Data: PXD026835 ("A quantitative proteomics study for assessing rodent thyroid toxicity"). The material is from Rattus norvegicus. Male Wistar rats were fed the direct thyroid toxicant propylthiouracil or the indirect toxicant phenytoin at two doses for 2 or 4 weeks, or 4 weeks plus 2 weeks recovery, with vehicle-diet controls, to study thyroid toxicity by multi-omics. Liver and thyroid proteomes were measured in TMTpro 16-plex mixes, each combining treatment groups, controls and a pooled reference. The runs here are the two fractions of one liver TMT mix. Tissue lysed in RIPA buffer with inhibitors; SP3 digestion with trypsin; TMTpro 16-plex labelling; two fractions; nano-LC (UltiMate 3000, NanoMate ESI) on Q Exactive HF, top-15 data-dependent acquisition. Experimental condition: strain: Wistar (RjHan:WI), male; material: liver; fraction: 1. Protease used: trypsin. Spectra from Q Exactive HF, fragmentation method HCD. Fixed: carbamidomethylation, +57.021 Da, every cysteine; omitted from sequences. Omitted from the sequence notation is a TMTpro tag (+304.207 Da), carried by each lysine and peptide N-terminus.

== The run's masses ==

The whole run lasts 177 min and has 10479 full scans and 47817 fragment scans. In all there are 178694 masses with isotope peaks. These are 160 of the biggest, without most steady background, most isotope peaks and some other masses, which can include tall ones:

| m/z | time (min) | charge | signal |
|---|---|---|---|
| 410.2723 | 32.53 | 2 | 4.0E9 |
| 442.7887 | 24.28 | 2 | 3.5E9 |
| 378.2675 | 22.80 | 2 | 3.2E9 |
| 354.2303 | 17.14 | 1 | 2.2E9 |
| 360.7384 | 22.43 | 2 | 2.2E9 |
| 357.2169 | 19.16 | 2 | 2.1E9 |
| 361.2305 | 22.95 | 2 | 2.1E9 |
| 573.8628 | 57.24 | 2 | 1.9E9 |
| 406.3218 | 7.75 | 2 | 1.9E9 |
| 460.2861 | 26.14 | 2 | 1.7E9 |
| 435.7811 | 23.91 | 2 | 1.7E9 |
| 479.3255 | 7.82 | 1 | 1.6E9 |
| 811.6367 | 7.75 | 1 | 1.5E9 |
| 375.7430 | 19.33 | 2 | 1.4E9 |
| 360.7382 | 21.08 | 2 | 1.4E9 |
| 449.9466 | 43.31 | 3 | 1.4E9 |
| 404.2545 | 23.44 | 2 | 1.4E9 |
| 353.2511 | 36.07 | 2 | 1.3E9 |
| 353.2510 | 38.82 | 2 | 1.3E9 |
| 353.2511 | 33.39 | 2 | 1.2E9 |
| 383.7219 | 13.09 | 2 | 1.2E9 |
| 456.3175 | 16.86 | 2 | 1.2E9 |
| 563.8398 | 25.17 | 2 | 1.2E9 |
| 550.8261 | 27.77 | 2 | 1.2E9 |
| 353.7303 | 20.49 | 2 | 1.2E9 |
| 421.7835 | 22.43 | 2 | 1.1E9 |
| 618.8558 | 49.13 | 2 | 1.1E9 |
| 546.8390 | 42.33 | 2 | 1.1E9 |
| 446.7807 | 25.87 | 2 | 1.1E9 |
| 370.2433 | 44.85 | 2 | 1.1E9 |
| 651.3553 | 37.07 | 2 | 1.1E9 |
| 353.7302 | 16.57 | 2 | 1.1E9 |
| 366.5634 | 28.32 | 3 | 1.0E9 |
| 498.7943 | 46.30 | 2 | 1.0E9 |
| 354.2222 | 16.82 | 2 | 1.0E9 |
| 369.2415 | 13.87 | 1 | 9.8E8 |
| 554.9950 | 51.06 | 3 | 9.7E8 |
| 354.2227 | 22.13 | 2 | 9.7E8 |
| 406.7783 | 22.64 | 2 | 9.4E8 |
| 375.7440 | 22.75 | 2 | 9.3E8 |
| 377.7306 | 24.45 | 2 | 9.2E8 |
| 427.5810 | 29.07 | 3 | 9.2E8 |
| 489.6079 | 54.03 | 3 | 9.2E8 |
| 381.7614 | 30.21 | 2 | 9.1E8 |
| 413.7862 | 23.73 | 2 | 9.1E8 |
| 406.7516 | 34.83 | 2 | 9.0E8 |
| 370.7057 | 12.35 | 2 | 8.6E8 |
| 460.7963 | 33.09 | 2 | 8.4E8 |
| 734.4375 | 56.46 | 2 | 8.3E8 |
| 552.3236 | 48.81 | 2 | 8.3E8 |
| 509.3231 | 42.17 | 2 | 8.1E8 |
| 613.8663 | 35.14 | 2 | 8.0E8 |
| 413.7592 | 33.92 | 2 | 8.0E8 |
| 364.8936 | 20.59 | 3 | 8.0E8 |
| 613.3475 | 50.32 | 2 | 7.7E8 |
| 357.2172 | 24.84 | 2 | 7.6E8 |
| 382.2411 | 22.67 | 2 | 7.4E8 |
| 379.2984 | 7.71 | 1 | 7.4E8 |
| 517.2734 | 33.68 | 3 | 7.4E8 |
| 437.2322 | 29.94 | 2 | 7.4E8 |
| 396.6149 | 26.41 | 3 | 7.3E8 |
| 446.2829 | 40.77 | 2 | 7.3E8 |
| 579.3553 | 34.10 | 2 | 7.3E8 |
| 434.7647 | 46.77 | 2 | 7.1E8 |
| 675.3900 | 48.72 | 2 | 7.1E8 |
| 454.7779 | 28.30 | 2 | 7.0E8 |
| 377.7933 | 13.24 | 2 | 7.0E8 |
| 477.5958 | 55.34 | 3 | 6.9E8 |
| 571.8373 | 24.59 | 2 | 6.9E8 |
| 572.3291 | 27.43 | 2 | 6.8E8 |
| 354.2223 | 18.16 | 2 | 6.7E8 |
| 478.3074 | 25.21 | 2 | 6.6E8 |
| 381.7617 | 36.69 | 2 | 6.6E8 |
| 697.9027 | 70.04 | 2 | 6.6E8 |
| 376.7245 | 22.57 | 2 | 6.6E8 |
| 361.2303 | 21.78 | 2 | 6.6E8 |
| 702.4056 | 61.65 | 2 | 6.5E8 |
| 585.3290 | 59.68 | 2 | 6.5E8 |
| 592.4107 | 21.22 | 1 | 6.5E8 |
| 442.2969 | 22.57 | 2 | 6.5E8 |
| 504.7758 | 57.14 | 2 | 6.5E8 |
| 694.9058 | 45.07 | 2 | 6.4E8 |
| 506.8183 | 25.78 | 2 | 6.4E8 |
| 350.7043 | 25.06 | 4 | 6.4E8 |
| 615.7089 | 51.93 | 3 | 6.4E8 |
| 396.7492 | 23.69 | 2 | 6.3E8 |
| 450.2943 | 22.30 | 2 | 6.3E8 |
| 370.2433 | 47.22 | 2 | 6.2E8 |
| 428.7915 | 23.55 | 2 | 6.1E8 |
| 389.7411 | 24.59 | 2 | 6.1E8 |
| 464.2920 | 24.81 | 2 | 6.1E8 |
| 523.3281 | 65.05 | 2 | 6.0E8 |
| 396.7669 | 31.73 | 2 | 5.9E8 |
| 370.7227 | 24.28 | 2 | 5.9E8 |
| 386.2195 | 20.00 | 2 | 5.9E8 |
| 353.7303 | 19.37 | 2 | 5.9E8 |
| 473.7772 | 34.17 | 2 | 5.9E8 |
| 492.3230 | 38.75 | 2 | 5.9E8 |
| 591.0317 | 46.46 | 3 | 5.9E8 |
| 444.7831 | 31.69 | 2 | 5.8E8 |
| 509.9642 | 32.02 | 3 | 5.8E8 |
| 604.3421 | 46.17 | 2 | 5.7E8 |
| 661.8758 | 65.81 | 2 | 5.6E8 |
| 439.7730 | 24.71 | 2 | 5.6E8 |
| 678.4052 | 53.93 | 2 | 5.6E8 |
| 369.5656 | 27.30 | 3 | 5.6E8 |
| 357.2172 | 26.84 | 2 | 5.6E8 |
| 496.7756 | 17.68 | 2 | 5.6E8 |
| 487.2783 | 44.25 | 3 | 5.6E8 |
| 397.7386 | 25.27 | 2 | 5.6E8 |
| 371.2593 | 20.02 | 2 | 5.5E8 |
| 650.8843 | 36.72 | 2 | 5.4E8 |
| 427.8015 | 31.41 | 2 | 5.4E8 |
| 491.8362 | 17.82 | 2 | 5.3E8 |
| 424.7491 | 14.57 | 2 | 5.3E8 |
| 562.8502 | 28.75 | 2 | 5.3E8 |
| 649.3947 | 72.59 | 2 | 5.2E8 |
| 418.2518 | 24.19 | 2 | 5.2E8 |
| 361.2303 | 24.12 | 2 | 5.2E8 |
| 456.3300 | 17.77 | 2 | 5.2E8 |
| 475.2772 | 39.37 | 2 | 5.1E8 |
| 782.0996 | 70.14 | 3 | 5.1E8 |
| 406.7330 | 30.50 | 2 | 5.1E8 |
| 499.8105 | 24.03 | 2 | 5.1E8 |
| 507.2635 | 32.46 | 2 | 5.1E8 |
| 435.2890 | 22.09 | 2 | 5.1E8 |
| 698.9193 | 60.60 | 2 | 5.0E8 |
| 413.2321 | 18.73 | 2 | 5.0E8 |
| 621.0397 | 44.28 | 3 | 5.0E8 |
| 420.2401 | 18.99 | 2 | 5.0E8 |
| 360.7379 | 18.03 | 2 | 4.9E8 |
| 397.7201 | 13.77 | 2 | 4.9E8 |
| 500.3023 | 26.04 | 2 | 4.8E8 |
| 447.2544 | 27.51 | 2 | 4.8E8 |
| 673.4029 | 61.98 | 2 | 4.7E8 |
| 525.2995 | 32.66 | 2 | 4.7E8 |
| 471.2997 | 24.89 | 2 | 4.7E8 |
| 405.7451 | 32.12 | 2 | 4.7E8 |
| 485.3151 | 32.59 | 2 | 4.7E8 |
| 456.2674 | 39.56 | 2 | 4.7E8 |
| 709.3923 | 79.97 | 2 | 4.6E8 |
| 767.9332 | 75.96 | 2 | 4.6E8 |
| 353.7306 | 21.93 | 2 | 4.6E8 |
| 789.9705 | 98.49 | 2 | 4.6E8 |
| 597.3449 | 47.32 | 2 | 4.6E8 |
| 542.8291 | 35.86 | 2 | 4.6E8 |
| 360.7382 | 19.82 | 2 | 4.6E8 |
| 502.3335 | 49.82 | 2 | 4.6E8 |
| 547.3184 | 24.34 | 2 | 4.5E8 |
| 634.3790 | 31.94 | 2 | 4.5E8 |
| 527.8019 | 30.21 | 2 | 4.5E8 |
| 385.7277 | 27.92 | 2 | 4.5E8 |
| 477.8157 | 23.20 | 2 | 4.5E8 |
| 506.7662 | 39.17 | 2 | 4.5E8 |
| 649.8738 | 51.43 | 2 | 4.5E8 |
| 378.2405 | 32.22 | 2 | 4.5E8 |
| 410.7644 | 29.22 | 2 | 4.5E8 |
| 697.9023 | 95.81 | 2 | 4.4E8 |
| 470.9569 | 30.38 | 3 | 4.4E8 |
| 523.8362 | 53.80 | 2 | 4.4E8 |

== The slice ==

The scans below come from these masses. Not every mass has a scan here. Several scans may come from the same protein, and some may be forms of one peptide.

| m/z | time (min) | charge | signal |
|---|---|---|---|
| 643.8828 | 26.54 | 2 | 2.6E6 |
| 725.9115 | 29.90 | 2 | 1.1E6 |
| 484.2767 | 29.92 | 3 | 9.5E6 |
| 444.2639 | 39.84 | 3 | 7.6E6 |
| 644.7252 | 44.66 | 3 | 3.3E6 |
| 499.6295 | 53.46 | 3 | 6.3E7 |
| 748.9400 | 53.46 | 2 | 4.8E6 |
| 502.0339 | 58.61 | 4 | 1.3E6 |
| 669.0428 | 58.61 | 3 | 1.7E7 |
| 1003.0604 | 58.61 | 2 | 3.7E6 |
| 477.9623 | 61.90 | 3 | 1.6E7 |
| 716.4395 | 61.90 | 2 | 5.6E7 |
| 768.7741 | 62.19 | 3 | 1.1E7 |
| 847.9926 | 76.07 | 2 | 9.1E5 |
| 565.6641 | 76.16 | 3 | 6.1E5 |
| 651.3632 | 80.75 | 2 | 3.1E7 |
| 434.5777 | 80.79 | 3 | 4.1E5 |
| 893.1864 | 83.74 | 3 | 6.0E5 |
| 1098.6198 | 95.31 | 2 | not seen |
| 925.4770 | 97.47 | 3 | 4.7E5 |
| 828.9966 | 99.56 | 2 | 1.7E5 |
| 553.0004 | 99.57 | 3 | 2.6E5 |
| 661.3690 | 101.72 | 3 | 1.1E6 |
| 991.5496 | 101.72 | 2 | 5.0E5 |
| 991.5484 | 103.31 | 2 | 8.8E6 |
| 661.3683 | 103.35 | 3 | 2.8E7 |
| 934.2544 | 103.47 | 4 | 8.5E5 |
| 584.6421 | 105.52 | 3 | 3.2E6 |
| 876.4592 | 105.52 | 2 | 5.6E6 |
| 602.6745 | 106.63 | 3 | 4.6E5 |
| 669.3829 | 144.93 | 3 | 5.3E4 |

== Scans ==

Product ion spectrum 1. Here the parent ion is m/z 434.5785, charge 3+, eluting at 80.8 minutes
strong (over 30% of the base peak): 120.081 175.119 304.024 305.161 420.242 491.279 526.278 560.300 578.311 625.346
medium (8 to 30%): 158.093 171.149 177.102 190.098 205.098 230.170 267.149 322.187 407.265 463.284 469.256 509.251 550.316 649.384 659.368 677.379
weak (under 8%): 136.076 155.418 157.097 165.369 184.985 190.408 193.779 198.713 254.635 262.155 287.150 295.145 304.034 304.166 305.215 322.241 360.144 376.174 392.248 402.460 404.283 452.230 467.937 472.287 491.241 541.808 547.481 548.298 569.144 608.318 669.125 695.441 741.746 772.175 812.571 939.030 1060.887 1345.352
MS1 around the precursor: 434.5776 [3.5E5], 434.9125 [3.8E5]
Best hit: DASVVGFFR, very strong
Annotated peaks: 578.311 b3 | 120.081 immonium F | 526.278 y4 | 420.242 b1 | 560.300 b3-H2O | 175.119 y1 | 491.279 b2 | 625.346 y5 | 305.161 y2-NH3 | 550.316 a3 | 158.093 y1-NH3 | 177.102 internal GF-CO | 677.379 b4 | 469.256 y3 | 322.187 y2 | 649.384 a4 | 267.149 internal FF-CO | 463.284 a2 | 205.098 internal GF | 509.251 y4-NH3 | 659.368 b4-H2O | 304.166 internal VGF | 305.215 whole tag | 608.318 y5-NH3 | 452.230 y3-NH3 | 295.145 internal FF | 157.097 internal VG | 392.248 a1

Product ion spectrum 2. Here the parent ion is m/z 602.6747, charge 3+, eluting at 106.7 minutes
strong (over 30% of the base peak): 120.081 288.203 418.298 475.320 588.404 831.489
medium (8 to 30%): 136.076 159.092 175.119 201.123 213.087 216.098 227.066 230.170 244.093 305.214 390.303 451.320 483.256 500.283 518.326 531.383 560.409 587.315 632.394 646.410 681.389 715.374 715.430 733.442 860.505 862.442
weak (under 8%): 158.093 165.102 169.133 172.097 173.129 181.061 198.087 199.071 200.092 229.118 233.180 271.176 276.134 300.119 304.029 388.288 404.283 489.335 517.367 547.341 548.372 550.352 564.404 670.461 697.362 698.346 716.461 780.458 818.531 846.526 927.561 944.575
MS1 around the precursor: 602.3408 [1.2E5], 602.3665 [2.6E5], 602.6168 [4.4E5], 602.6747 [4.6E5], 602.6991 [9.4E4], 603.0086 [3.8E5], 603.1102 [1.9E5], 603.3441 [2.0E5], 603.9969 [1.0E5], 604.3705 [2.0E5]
Best hit: LGLQDLFQSPDLR, very strong
Annotated peaks: 120.081 immonium F | 288.203 y2 | 475.320 b2 | 418.298 b1 | 831.489 b5 | 588.404 b3 | 175.119 y1 | 305.214 whole tag | 390.303 a1 | 587.315 y5 | 862.442 y7 | 715.374 y6 | 560.409 a3 | 244.093 internal QD | 213.087 internal PD | 216.098 internal QS | 201.123 internal DL-CO | 500.283 y4 | 483.256 y4-NH3 | 271.176 y2-NH3 | 198.087 internal QS-H2O | 944.575 b6 | 698.346 y6-NH3 | 716.461 b4 | 697.362 y6-H2O | 158.093 y1-NH3 | 276.134 internal FQ | 300.119 internal SPD | 229.118 internal DL

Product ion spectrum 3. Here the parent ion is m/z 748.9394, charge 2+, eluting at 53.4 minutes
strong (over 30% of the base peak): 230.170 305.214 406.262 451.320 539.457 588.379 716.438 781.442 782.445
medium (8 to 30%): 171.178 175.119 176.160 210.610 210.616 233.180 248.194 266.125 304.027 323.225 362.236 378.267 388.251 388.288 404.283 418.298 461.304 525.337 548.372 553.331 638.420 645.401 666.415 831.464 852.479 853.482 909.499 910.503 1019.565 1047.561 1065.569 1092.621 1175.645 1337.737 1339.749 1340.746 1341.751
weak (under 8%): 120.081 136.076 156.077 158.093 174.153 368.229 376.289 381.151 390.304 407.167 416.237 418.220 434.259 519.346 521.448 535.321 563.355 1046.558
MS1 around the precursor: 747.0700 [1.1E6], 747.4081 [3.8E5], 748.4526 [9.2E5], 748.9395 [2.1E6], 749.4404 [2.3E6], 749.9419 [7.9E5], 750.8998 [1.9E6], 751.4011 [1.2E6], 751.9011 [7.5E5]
Best hit: TFLDAGHK, very strong
Annotated peaks: 451.320 y1 | 305.214 whole tag | 406.262 b1 | 782.445 b4 isotope | 781.442 b4 | 716.438 y4 | 588.379 y2 | 553.331 b2 | 645.401 y3 | 378.267 a1 | 666.415 b3 | 852.479 b5 | 525.337 a2 | 909.499 b6 | 831.464 y5 | 266.125 internal AGH | 638.420 a3 | 381.151 internal DAGH | 120.081 immonium F | 535.321 b2-H2O | 1046.558 b7 | 416.237 y5(2+)

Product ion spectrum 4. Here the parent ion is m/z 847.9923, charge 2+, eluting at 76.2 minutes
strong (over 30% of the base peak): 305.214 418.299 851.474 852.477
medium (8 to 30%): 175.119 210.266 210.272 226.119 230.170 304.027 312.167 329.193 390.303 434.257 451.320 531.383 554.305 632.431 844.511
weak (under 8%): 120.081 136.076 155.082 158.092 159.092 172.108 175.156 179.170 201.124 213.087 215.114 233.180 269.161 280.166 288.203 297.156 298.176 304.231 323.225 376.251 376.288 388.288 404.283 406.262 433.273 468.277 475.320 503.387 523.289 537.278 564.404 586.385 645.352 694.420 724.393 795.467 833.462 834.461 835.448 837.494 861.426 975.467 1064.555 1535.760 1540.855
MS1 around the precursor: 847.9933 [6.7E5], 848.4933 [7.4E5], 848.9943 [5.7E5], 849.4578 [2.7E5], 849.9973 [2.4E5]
Best hit: LITPDPSLPQPGR, very strong
Annotated peaks: 852.477 y8 isotope | 851.474 y8 | 418.299 b1 | 305.214 whole tag | 312.167 y3-NH3 | 390.303 a1 | 531.383 b2 | 226.119 internal PQ | 175.119 y1 | 632.431 b3 | 554.305 y5 | 329.193 y3 | 844.511 b5 | 537.278 y5-NH3 | 298.176 internal PSL | 158.092 y1-NH3 | 155.082 internal PG | 213.087 internal PD | 523.289 internal PSLPQ | 503.387 a2 | 201.124 internal SL | 280.166 internal PSL-H2O | 833.462 y8-H2O | 215.114 y2-NH3

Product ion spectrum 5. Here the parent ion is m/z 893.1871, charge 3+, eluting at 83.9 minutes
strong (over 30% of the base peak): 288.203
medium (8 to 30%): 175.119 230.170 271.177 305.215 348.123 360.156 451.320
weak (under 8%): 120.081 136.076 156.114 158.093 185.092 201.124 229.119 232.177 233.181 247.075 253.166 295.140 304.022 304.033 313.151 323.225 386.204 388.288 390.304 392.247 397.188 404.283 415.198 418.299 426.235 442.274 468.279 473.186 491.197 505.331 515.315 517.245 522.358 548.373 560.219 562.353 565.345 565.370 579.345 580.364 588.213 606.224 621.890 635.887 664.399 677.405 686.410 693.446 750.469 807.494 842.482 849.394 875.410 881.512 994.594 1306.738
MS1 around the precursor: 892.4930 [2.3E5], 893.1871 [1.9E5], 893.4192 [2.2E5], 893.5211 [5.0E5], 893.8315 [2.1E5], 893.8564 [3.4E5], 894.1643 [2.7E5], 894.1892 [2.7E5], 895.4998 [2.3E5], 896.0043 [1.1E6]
Best hit: YKEQLTPSQLMGLEK, very strong
Annotated peaks: 451.320 y1 | 305.215 whole tag | 579.345 b4(2+) | 750.469 y4 | 686.410 b6(2+) | 580.364 y2 | 635.887 b5(2+) | 881.512 y5 | 313.151 internal PSQ | 515.315 b3(2+) | 136.076 immonium Y | 295.140 internal PSQ-H2O | 468.279 b1 | 693.446 y3 | 994.594 y6 | 677.405 b6-H2O(2+) | 842.482 b9(2+) | 1306.738 y9 | 562.353 y2-H2O | 426.235 internal PSQL

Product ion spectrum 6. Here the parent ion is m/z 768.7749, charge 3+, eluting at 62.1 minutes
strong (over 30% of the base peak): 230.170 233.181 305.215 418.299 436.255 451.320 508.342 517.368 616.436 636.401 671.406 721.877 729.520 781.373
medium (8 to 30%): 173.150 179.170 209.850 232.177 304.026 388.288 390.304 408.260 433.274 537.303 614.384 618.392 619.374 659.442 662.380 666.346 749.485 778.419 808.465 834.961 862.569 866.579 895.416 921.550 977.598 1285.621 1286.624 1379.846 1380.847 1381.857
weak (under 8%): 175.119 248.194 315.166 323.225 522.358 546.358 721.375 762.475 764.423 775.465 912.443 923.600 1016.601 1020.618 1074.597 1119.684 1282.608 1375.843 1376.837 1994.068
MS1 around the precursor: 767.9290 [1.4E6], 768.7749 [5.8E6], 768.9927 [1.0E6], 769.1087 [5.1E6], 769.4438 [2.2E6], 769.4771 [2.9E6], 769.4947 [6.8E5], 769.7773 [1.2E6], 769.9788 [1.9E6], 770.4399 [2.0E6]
Best hit: MTEDNKDLIQGK, very strong
Annotated peaks: 305.215 whole tag | 508.342 y2 | 451.320 y1 | 721.877 b7(2+) | 636.401 y3 | 436.255 b1 | 781.373 b4 | 749.485 y4 | 619.374 y3-NH3 | 862.569 y5 | 778.419 b8(2+) | 408.260 a1 | 666.346 b3 | 537.303 b2 | 662.380 internal DNK | 895.416 b5 | 977.598 y6 | 618.392 y3-H2O | 834.961 b9(2+) | 762.475 y8(2+) | 775.465 internal NKDL

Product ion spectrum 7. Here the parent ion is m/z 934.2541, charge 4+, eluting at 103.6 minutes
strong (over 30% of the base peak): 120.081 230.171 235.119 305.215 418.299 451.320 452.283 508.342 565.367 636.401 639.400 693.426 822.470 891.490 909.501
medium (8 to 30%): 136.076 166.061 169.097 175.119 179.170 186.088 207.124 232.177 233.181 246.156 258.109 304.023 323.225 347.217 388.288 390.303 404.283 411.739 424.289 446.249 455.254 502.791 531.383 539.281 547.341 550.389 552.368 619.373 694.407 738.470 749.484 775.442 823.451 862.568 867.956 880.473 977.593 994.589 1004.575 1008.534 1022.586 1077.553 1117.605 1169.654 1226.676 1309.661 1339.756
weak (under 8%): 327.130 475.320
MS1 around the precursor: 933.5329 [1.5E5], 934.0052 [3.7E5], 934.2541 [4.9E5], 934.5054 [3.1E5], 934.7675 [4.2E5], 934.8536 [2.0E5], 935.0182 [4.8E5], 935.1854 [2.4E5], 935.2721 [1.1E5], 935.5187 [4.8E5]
Best hit: FIQESIFGLCPHMTEDNKDLIQGK via the M+1 peak, very strong
Annotated peaks: 451.320 y1 | 452.283 b1 | 120.081 immonium F | 565.367 b2 | 909.501 b5 | 508.342 y2 | 305.215 whole tag | 235.119 internal PH | 891.490 b5-H2O | 693.426 b3 | 636.401 y3 | 822.470 b4 | 1022.586 b6 | 1226.676 b8 | 1004.575 b6-H2O | 207.124 internal PH-CO | 424.289 a1 | 749.484 y4 | 1169.654 b7 | 862.568 y5 | 619.373 y3-NH3 | 258.109 internal QE | 977.593 y6 | 186.088 internal QG | 1117.605 y14(2+) | 994.589 a6 | 1339.756 b9

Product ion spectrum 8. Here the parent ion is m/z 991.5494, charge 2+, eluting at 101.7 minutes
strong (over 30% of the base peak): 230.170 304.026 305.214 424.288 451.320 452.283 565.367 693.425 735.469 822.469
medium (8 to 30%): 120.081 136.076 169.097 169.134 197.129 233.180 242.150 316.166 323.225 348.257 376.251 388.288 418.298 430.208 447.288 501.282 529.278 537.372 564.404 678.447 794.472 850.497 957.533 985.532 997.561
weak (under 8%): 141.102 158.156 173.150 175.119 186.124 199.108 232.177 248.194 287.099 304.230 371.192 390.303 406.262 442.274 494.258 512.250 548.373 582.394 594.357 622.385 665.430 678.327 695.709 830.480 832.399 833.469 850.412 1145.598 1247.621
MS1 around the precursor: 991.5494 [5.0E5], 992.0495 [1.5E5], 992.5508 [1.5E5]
Best hit: FLQEYFDGNLK, very strong
Annotated peaks: 452.283 b1 | 305.214 whole tag | 451.320 y1 | 565.367 b2 | 424.288 a1 | 822.469 b4 | 735.469 y4 | 693.425 b3 | 120.081 immonium F | 985.532 b5 | 850.497 y5 | 136.076 immonium Y | 564.404 y2 | 794.472 a4 | 537.372 a2 | 957.533 a5 | 242.150 internal LQ | 997.561 y6 | 678.447 y3 | 287.099 internal DGN | 665.430 a3 | 833.469 y5-NH3 | 1247.621 b7 | 371.192 internal LQE

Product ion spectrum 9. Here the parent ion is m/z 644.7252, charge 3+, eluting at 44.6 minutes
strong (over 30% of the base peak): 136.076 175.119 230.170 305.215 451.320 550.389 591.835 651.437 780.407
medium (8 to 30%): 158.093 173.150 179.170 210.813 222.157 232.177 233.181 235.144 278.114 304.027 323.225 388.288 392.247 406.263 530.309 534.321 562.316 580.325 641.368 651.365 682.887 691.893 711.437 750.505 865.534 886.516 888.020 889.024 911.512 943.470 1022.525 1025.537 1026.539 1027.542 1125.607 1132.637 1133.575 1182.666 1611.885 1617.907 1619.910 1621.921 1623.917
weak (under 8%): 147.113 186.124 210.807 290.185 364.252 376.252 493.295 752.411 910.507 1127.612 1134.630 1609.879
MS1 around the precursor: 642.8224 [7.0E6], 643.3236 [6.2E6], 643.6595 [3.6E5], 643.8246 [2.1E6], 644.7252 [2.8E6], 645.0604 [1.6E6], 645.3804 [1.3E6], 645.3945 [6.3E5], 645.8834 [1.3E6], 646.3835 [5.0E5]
Best hit: SKQDDVTVK, very strong
Annotated peaks: 451.320 y1 | 305.215 whole tag | 591.835 b5(2+) | 651.437 y3 | 550.389 y2 | 750.505 y4 | 392.247 b1 | 534.321 b4(2+) | 865.534 y5 | 682.887 b7-H2O(2+) | 691.893 b7(2+) | 641.368 b6(2+) | 1182.666 b5 | 364.252 a1

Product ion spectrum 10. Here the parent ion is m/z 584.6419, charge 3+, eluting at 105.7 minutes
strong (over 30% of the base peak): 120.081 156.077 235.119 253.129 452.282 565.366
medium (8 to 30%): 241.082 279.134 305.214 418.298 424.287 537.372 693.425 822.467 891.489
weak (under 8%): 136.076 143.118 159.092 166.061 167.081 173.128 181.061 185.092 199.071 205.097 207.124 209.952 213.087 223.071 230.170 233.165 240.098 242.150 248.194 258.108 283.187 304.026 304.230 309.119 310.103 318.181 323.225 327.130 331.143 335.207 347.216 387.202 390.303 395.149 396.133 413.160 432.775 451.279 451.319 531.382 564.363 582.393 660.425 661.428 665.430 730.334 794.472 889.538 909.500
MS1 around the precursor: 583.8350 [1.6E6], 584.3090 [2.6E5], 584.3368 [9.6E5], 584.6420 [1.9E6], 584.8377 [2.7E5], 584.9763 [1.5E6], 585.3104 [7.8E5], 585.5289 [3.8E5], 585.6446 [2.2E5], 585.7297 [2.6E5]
Best hit: FIQESIFGLCPH, very strong
Annotated peaks: 452.282 b1 | 253.129 y2 | 565.366 b2 | 156.077 y1 | 235.119 y2-H2O | 120.081 immonium F | 693.425 b3 | 424.287 a1 | 891.489 b5-H2O | 305.214 whole tag | 822.467 b4 | 537.372 a2 | 909.500 b5 | 413.160 y3 | 730.334 y6 | 318.181 internal IFG | 205.097 internal FG | 258.108 internal QE | 395.149 y3-H2O | 665.430 a3 | 331.143 internal GLC | 240.098 internal QE-H2O | 242.150 internal IQ | 794.472 a4

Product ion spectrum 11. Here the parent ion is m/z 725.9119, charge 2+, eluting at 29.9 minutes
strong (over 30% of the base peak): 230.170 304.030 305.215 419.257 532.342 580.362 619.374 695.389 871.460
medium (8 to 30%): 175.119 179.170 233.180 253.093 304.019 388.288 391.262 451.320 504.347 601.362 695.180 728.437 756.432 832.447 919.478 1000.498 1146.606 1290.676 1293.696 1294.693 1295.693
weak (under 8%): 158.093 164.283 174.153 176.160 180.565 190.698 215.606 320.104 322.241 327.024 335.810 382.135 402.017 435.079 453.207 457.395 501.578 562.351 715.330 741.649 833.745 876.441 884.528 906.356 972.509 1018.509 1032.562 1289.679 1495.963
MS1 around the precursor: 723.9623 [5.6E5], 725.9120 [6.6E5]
Best hit: NLSHDEK, very strong
Annotated peaks: 419.257 b1 | 619.374 b3 | 580.362 y2 | 871.460 b5 | 532.342 b2 | 305.215 whole tag | 695.389 y3 | 451.320 y1 | 504.347 a2 | 919.478 y5 | 832.447 y4 | 391.262 a1 | 1000.498 b6 | 253.093 internal HD | 756.432 b4 | 728.437 a4 | 601.362 b3-H2O | 562.351 y2-H2O | 972.509 a6 | 382.135 internal HDE | 1032.562 y6 | 453.207 internal LSHD

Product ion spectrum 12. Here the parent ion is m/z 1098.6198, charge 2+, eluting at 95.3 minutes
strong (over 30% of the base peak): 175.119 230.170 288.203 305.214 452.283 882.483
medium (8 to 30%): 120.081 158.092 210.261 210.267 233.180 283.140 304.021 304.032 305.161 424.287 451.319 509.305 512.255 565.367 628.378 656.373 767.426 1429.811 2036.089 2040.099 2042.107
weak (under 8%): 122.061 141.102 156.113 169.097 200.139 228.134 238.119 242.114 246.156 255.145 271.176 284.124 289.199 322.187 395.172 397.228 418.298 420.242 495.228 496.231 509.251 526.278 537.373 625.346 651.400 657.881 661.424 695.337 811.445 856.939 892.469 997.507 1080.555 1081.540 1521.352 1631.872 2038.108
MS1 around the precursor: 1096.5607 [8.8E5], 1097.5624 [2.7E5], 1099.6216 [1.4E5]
Relative to scan 1, the neutral mass is about 894.51 Da heavier. Recurring here: scan 1's y1, y2, y4 and y5.
Best hit: FISDKDASVVGFFR, very strong
Annotated peaks: 175.119 y1 | 882.483 y8 | 452.283 b1 | 305.214 whole tag | 424.287 a1 | 1429.811 y10 | 158.092 y1-NH3 | 767.426 b4 | 305.161 y2-NH3 | 120.081 immonium F | 565.367 b2 | 322.187 y2 | 811.445 y7 | 1631.872 y12 | 526.278 y4 | 537.373 a2 | 509.251 y4-NH3 | 625.346 y5 | 997.507 y9

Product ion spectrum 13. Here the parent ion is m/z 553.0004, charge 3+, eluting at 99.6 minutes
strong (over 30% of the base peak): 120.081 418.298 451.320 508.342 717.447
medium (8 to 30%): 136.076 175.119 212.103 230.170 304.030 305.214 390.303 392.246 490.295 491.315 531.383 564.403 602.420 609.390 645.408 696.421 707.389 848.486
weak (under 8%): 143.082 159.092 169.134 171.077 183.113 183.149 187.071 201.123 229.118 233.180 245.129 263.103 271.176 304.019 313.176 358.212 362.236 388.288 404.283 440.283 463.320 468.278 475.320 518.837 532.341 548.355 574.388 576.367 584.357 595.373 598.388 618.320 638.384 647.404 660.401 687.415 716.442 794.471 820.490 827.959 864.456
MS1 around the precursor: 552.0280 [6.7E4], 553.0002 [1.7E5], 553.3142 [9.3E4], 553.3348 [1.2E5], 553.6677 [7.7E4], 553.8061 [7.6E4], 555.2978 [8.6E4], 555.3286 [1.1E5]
Best hit: LLADMLSTGK, very strong
Annotated peaks: 717.447 b4 | 451.320 y1 | 418.298 b1 | 508.342 y2 | 305.214 whole tag | 531.383 b2 | 848.486 b5 | 602.420 b3 | 696.421 y4 | 609.390 y3 | 491.315 y2-NH3 | 390.303 a1 | 201.123 internal LS | 820.490 a5 | 183.113 internal LS-H2O | 187.071 internal AD

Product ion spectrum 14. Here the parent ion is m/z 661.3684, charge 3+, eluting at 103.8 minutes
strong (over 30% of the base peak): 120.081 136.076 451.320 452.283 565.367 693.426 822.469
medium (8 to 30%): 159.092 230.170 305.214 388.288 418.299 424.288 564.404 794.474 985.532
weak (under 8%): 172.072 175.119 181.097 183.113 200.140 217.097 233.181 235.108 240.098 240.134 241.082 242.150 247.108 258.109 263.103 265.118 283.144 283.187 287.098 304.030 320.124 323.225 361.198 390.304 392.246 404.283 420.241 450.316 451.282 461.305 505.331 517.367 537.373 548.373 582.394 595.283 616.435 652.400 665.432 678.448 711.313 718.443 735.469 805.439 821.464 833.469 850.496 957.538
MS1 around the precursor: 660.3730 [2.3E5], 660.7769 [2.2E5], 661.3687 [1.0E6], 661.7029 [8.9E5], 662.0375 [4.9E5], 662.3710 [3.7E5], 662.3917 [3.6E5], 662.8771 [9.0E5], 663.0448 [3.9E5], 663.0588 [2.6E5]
Same neutral mass as scan 8, in a different charge state, but 2 min later. Shared peaks include scan 8's b3, b4, b5, y1, y2, y3, y4 and y5.
Best hit: FLQEYFDGNLK, very strong
Annotated peaks: 136.076 immonium Y | 120.081 immonium F | 451.320 y1 | 452.283 b1 | 822.469 b4 | 565.367 b2 | 693.426 b3 | 305.214 whole tag | 564.404 y2 | 424.288 a1 | 794.474 a4 | 985.532 b5 | 735.469 y4 | 665.432 a3 | 263.103 internal FD | 537.373 a2 | 678.448 y3 | 850.496 y5 | 718.443 y4-NH3 | 805.439 b4-NH3 | 258.109 internal QE | 957.538 a5 | 833.469 y5-NH3 | 172.072 internal GN | 235.108 internal FD-CO | 287.098 internal DGN | 320.124 internal FDG | 240.098 internal QE-H2O | 242.150 internal LQ

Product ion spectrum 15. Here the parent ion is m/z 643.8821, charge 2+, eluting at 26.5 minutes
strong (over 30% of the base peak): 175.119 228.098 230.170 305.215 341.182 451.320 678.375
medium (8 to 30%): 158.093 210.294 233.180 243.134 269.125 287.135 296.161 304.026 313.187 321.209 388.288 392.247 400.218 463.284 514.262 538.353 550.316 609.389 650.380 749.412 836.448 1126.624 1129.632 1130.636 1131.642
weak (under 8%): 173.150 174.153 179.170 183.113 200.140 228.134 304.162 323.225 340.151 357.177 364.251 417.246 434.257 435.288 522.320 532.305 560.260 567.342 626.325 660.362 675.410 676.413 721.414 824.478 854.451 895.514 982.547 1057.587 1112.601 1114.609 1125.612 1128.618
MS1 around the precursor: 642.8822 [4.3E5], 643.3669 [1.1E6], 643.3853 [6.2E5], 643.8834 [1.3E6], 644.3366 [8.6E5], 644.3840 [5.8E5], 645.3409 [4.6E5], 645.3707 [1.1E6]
Best hit: SASQASK, very strong
Annotated peaks: 451.320 y1 | 305.215 whole tag | 678.375 b4 | 538.353 y2 | 392.247 b1 | 550.316 b3 | 287.135 internal ASQ | 463.284 b2 | 609.389 y3 | 749.412 b5 | 269.125 internal ASQ-H2O | 650.380 a4 | 836.448 b6 | 824.478 y5 | 660.362 b4-H2O | 364.251 a1 | 522.320 a3 | 895.514 y6 | 435.288 a2 | 532.305 b3-H2O | 721.414 a5

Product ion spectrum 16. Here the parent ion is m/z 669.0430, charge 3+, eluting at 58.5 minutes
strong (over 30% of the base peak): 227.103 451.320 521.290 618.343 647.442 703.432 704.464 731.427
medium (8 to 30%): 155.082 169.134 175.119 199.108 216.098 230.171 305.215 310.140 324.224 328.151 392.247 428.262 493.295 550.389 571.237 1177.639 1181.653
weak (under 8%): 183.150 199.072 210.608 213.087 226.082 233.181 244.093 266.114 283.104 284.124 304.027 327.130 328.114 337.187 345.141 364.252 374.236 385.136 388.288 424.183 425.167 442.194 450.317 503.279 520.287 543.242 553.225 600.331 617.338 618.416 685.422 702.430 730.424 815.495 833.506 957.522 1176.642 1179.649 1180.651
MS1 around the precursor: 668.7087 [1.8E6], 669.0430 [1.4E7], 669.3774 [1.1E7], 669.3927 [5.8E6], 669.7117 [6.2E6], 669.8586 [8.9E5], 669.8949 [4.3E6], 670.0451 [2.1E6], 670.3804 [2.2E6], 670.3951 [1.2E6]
Best hit: SEPIPETNEGPVK, very strong
Annotated peaks: 451.320 y1 | 521.290 b2 | 731.427 b4 | 703.432 a4 | 618.343 b3 | 227.103 internal EP | 647.442 y3 | 704.464 y4 | 392.247 b1 | 550.389 y2 | 199.108 internal EP-CO | 305.215 whole tag | 310.140 internal PET-H2O | 328.151 internal PET | 216.098 internal TN | 493.295 a2 | 155.082 internal GP | 1177.639 y8 | 324.224 y3(2+) | 571.237 internal PETNE | 503.279 b2-H2O | 244.093 internal NE | 345.141 internal ETN | 442.194 internal PETN | 957.522 b6 | 226.082 internal NE-H2O | 833.506 y5 | 266.114 internal EGP-H2O | 364.252 a1 | 815.495 y5-H2O | 284.124 internal EGP | 327.130 internal ETN-H2O | 600.331 b3-H2O

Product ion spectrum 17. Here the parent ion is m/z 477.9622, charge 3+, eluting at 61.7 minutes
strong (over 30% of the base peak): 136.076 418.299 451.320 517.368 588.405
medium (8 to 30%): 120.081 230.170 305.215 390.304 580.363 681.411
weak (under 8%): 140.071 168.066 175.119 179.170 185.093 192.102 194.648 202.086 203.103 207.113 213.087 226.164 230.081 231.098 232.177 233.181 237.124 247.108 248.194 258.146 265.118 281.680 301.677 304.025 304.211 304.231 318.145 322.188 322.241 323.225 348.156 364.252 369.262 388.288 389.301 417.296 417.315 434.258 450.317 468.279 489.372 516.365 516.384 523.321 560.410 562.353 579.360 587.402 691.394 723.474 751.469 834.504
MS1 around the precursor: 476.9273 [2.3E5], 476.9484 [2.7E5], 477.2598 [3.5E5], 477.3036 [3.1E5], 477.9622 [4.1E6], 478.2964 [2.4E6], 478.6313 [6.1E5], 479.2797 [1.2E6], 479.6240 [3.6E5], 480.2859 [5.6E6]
Best hit: IVAYTEK, very strong
Annotated peaks: 136.076 immonium Y | 418.299 b1 | 517.368 b2 | 588.405 b3 | 451.320 y1 | 390.304 a1 | 305.215 whole tag | 580.363 y2 | 681.411 y3 | 203.103 internal TE-CO | 562.353 y2-H2O | 560.410 a3 | 489.372 a2 | 751.469 b4 | 281.680 y2-H2O(2+) | 237.124 internal YT-CO | 247.108 internal YT-H2O | 226.164 y1(2+) | 213.087 internal TE-H2O | 723.474 a4 | 231.098 internal TE | 265.118 internal YT | 834.504 b5-H2O

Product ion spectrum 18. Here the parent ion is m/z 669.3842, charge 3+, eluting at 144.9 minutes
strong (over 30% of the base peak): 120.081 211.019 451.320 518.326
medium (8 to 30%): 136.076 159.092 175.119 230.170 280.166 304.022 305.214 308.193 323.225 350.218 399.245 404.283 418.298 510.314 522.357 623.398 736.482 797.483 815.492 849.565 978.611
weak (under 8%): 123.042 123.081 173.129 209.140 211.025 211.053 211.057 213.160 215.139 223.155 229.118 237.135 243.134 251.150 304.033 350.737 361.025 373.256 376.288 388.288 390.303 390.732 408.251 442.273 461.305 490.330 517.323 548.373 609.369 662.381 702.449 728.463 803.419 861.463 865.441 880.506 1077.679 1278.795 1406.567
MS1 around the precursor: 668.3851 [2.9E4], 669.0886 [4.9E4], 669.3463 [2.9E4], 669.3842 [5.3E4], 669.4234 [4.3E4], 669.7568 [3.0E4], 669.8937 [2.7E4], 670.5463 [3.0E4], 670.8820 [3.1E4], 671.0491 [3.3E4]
Best hit: no peptide assigned
Some peaks fit a peptide that may have been co-isolated: VNPLSLVEIILHVVR/3 at m/z 669.09, with 175.119 y1 | 373.256 y3 | 510.314 y4 | 518.326 b2 | 623.398 y5 | 728.463 b4 | 736.482 y6 | 815.492 b5 | 849.565 y7 | 978.611 y8 | 1077.679 y9

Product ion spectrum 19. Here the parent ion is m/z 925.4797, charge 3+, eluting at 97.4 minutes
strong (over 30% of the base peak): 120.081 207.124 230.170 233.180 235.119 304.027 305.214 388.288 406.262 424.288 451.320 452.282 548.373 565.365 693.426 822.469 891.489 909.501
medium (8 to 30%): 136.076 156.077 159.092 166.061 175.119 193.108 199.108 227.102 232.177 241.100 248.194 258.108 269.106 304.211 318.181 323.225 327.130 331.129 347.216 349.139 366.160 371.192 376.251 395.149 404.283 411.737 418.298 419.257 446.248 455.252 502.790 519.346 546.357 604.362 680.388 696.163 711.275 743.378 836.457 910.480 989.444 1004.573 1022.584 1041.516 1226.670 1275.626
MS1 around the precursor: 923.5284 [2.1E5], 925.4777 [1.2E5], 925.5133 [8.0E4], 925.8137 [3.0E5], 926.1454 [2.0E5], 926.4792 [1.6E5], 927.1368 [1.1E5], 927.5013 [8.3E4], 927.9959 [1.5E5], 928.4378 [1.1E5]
Relative to scan 10, the neutral mass is about 1022.51 Da heavier. Recurring here: scan 10's b1, b2, b3, b4 and b5. Shifted by that mass: scan 10's y2 to 1275.626 (y8 here).
Best hit: FIQESIFGLCPHMTEDNK, very strong
Annotated peaks: 565.365 b2 | 452.282 b1 | 451.320 y1 | 305.214 whole tag | 120.081 immonium F | 235.119 internal PH | 909.501 b5 | 207.124 internal PH-CO | 693.426 b3 | 822.469 b4 | 891.489 b5-H2O | 424.288 a1 | 910.480 y5 | 1041.516 y6 | 1022.584 b6 | 680.388 y3 | 1004.573 b6-H2O | 1226.670 b8 | 258.108 internal QE | 269.106 internal HM | 711.275 internal PHMTED | 371.192 internal IQE | 366.160 internal PHM | 318.181 internal IFG | 395.149 internal CPH | 1275.626 y8

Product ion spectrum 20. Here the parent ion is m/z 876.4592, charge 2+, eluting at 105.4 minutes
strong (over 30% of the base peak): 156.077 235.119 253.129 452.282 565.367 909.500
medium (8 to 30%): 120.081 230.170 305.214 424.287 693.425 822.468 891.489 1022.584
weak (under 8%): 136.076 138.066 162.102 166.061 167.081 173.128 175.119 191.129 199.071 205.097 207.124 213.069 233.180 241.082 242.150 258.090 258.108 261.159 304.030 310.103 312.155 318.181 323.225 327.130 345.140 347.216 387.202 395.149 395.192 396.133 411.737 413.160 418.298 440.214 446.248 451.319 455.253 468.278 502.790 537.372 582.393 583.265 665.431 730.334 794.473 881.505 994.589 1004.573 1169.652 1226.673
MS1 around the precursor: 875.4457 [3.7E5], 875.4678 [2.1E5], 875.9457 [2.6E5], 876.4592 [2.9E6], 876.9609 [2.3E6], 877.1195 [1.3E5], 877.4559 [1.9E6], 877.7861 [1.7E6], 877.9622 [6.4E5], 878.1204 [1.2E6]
Same neutral mass as scan 10, in a different charge state and at about the same time. Shared peaks include scan 10's b2, b3, b4, b5, y1, y2, y3 and y6.
Best hit: FIQESIFGLCPH, very strong
Annotated peaks: 156.077 y1 | 235.119 y2-H2O | 253.129 y2 | 452.282 b1 | 565.367 b2 | 909.500 b5 | 693.425 b3 | 891.489 b5-H2O | 822.468 b4 | 120.081 immonium F | 424.287 a1 | 305.214 whole tag | 1022.584 b6 | 1004.573 b6-H2O | 413.160 y3 | 1226.673 b8 | 994.589 a6 | 537.372 a2 | 1169.652 b7 | 318.181 internal IFG | 258.108 internal QE | 395.149 y3-H2O | 881.505 a5 | 794.473 a4 | 327.130 internal QES-H2O | 242.150 internal IQ | 205.097 internal FG | 583.265 y5 | 730.334 y6 | 665.431 a3 | 345.140 internal QES | 258.090 internal CP | 138.066 y1-H2O | 261.159 internal IF

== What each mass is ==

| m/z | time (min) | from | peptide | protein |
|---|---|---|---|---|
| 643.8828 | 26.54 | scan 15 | SASQASK | Slc16a7 |
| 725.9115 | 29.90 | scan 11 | NLSHDEK | Tfam |
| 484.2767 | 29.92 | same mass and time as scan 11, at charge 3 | NLSHDEK | Tfam |
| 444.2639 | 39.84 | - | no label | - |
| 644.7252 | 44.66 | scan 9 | SKQDDVTVK | Slc16a7 |
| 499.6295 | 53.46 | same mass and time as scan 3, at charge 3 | TFLDAGHK | Pdia3 |
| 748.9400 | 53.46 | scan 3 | TFLDAGHK | Pdia3 |
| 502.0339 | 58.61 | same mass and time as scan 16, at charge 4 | SEPIPETNEGPVK | Pdia3 |
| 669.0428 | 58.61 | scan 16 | SEPIPETNEGPVK | Pdia3 |
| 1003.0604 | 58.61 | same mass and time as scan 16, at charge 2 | SEPIPETNEGPVK | Pdia3 |
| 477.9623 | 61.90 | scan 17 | IVAYTEK | Pdia3 |
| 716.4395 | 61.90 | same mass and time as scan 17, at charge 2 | IVAYTEK | Pdia3 |
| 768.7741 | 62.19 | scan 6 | MTEDNKDLIQGK | Pdia3 |
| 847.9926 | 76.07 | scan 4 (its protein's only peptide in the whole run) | LITPDPSLPQPGR | Slc6a12 (rests on one peptide) |
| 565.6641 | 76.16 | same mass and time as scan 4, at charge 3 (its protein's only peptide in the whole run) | LITPDPSLPQPGR | Slc6a12 (rests on one peptide) |
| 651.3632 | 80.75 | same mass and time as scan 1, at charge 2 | DASVVGFFR | Pdia3 |
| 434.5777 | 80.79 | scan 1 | DASVVGFFR | Pdia3 |
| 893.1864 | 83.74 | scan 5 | YKEQLTPSQLMGLEK | Tfam |
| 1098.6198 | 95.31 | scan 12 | FISDKDASVVGFFR | Pdia3 |
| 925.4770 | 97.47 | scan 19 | FIQESIFGLCPHMTEDNK | Pdia3 |
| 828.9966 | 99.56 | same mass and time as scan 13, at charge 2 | LLADMLSTGK | Ces1c |
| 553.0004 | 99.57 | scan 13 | LLADMLSTGK | Ces1c |
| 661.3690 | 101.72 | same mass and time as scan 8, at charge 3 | FLQEYFDGNLK | Pdia3 |
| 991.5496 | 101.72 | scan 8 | FLQEYFDGNLK | Pdia3 |
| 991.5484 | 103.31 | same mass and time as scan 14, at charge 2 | FLQEYFDGNLK | Pdia3 |
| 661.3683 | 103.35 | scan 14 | FLQEYFDGNLK | Pdia3 |
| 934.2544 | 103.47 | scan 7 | FIQESIFGLCPHMTEDNKDLIQGK via the M+1 peak | Pdia3 |
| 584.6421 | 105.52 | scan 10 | FIQESIFGLCPH | Pdia3 |
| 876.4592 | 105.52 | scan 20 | FIQESIFGLCPH | Pdia3 |
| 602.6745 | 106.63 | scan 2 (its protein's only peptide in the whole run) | LGLQDLFQSPDLR | Serpinf2 (rests on one peptide) |
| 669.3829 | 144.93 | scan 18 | no label | - |

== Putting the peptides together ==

- Scans 1, 3, 6, 7, 8, 10, 12, 14, 16, 17, 19 and 20: 10 peptides of Protein disulfide-isomerase A3 (Pdia3, P11598). These scans cover residues 148-161, 219-225, 235-258, 289-296, 352-362 and 367-379 of its 505 residues.
- Scans 5 and 11: 2 peptides of Transcription factor A, mitochondrial (Tfam, Q91ZW1). These scans cover residues 116-130 and 190-196 of its 244 residues.
- Scans 9 and 15: 2 peptides of Monocarboxylate transporter 2 (Slc16a7, Q63344). These scans cover residues 450-456 and 464-472 of its 489 residues.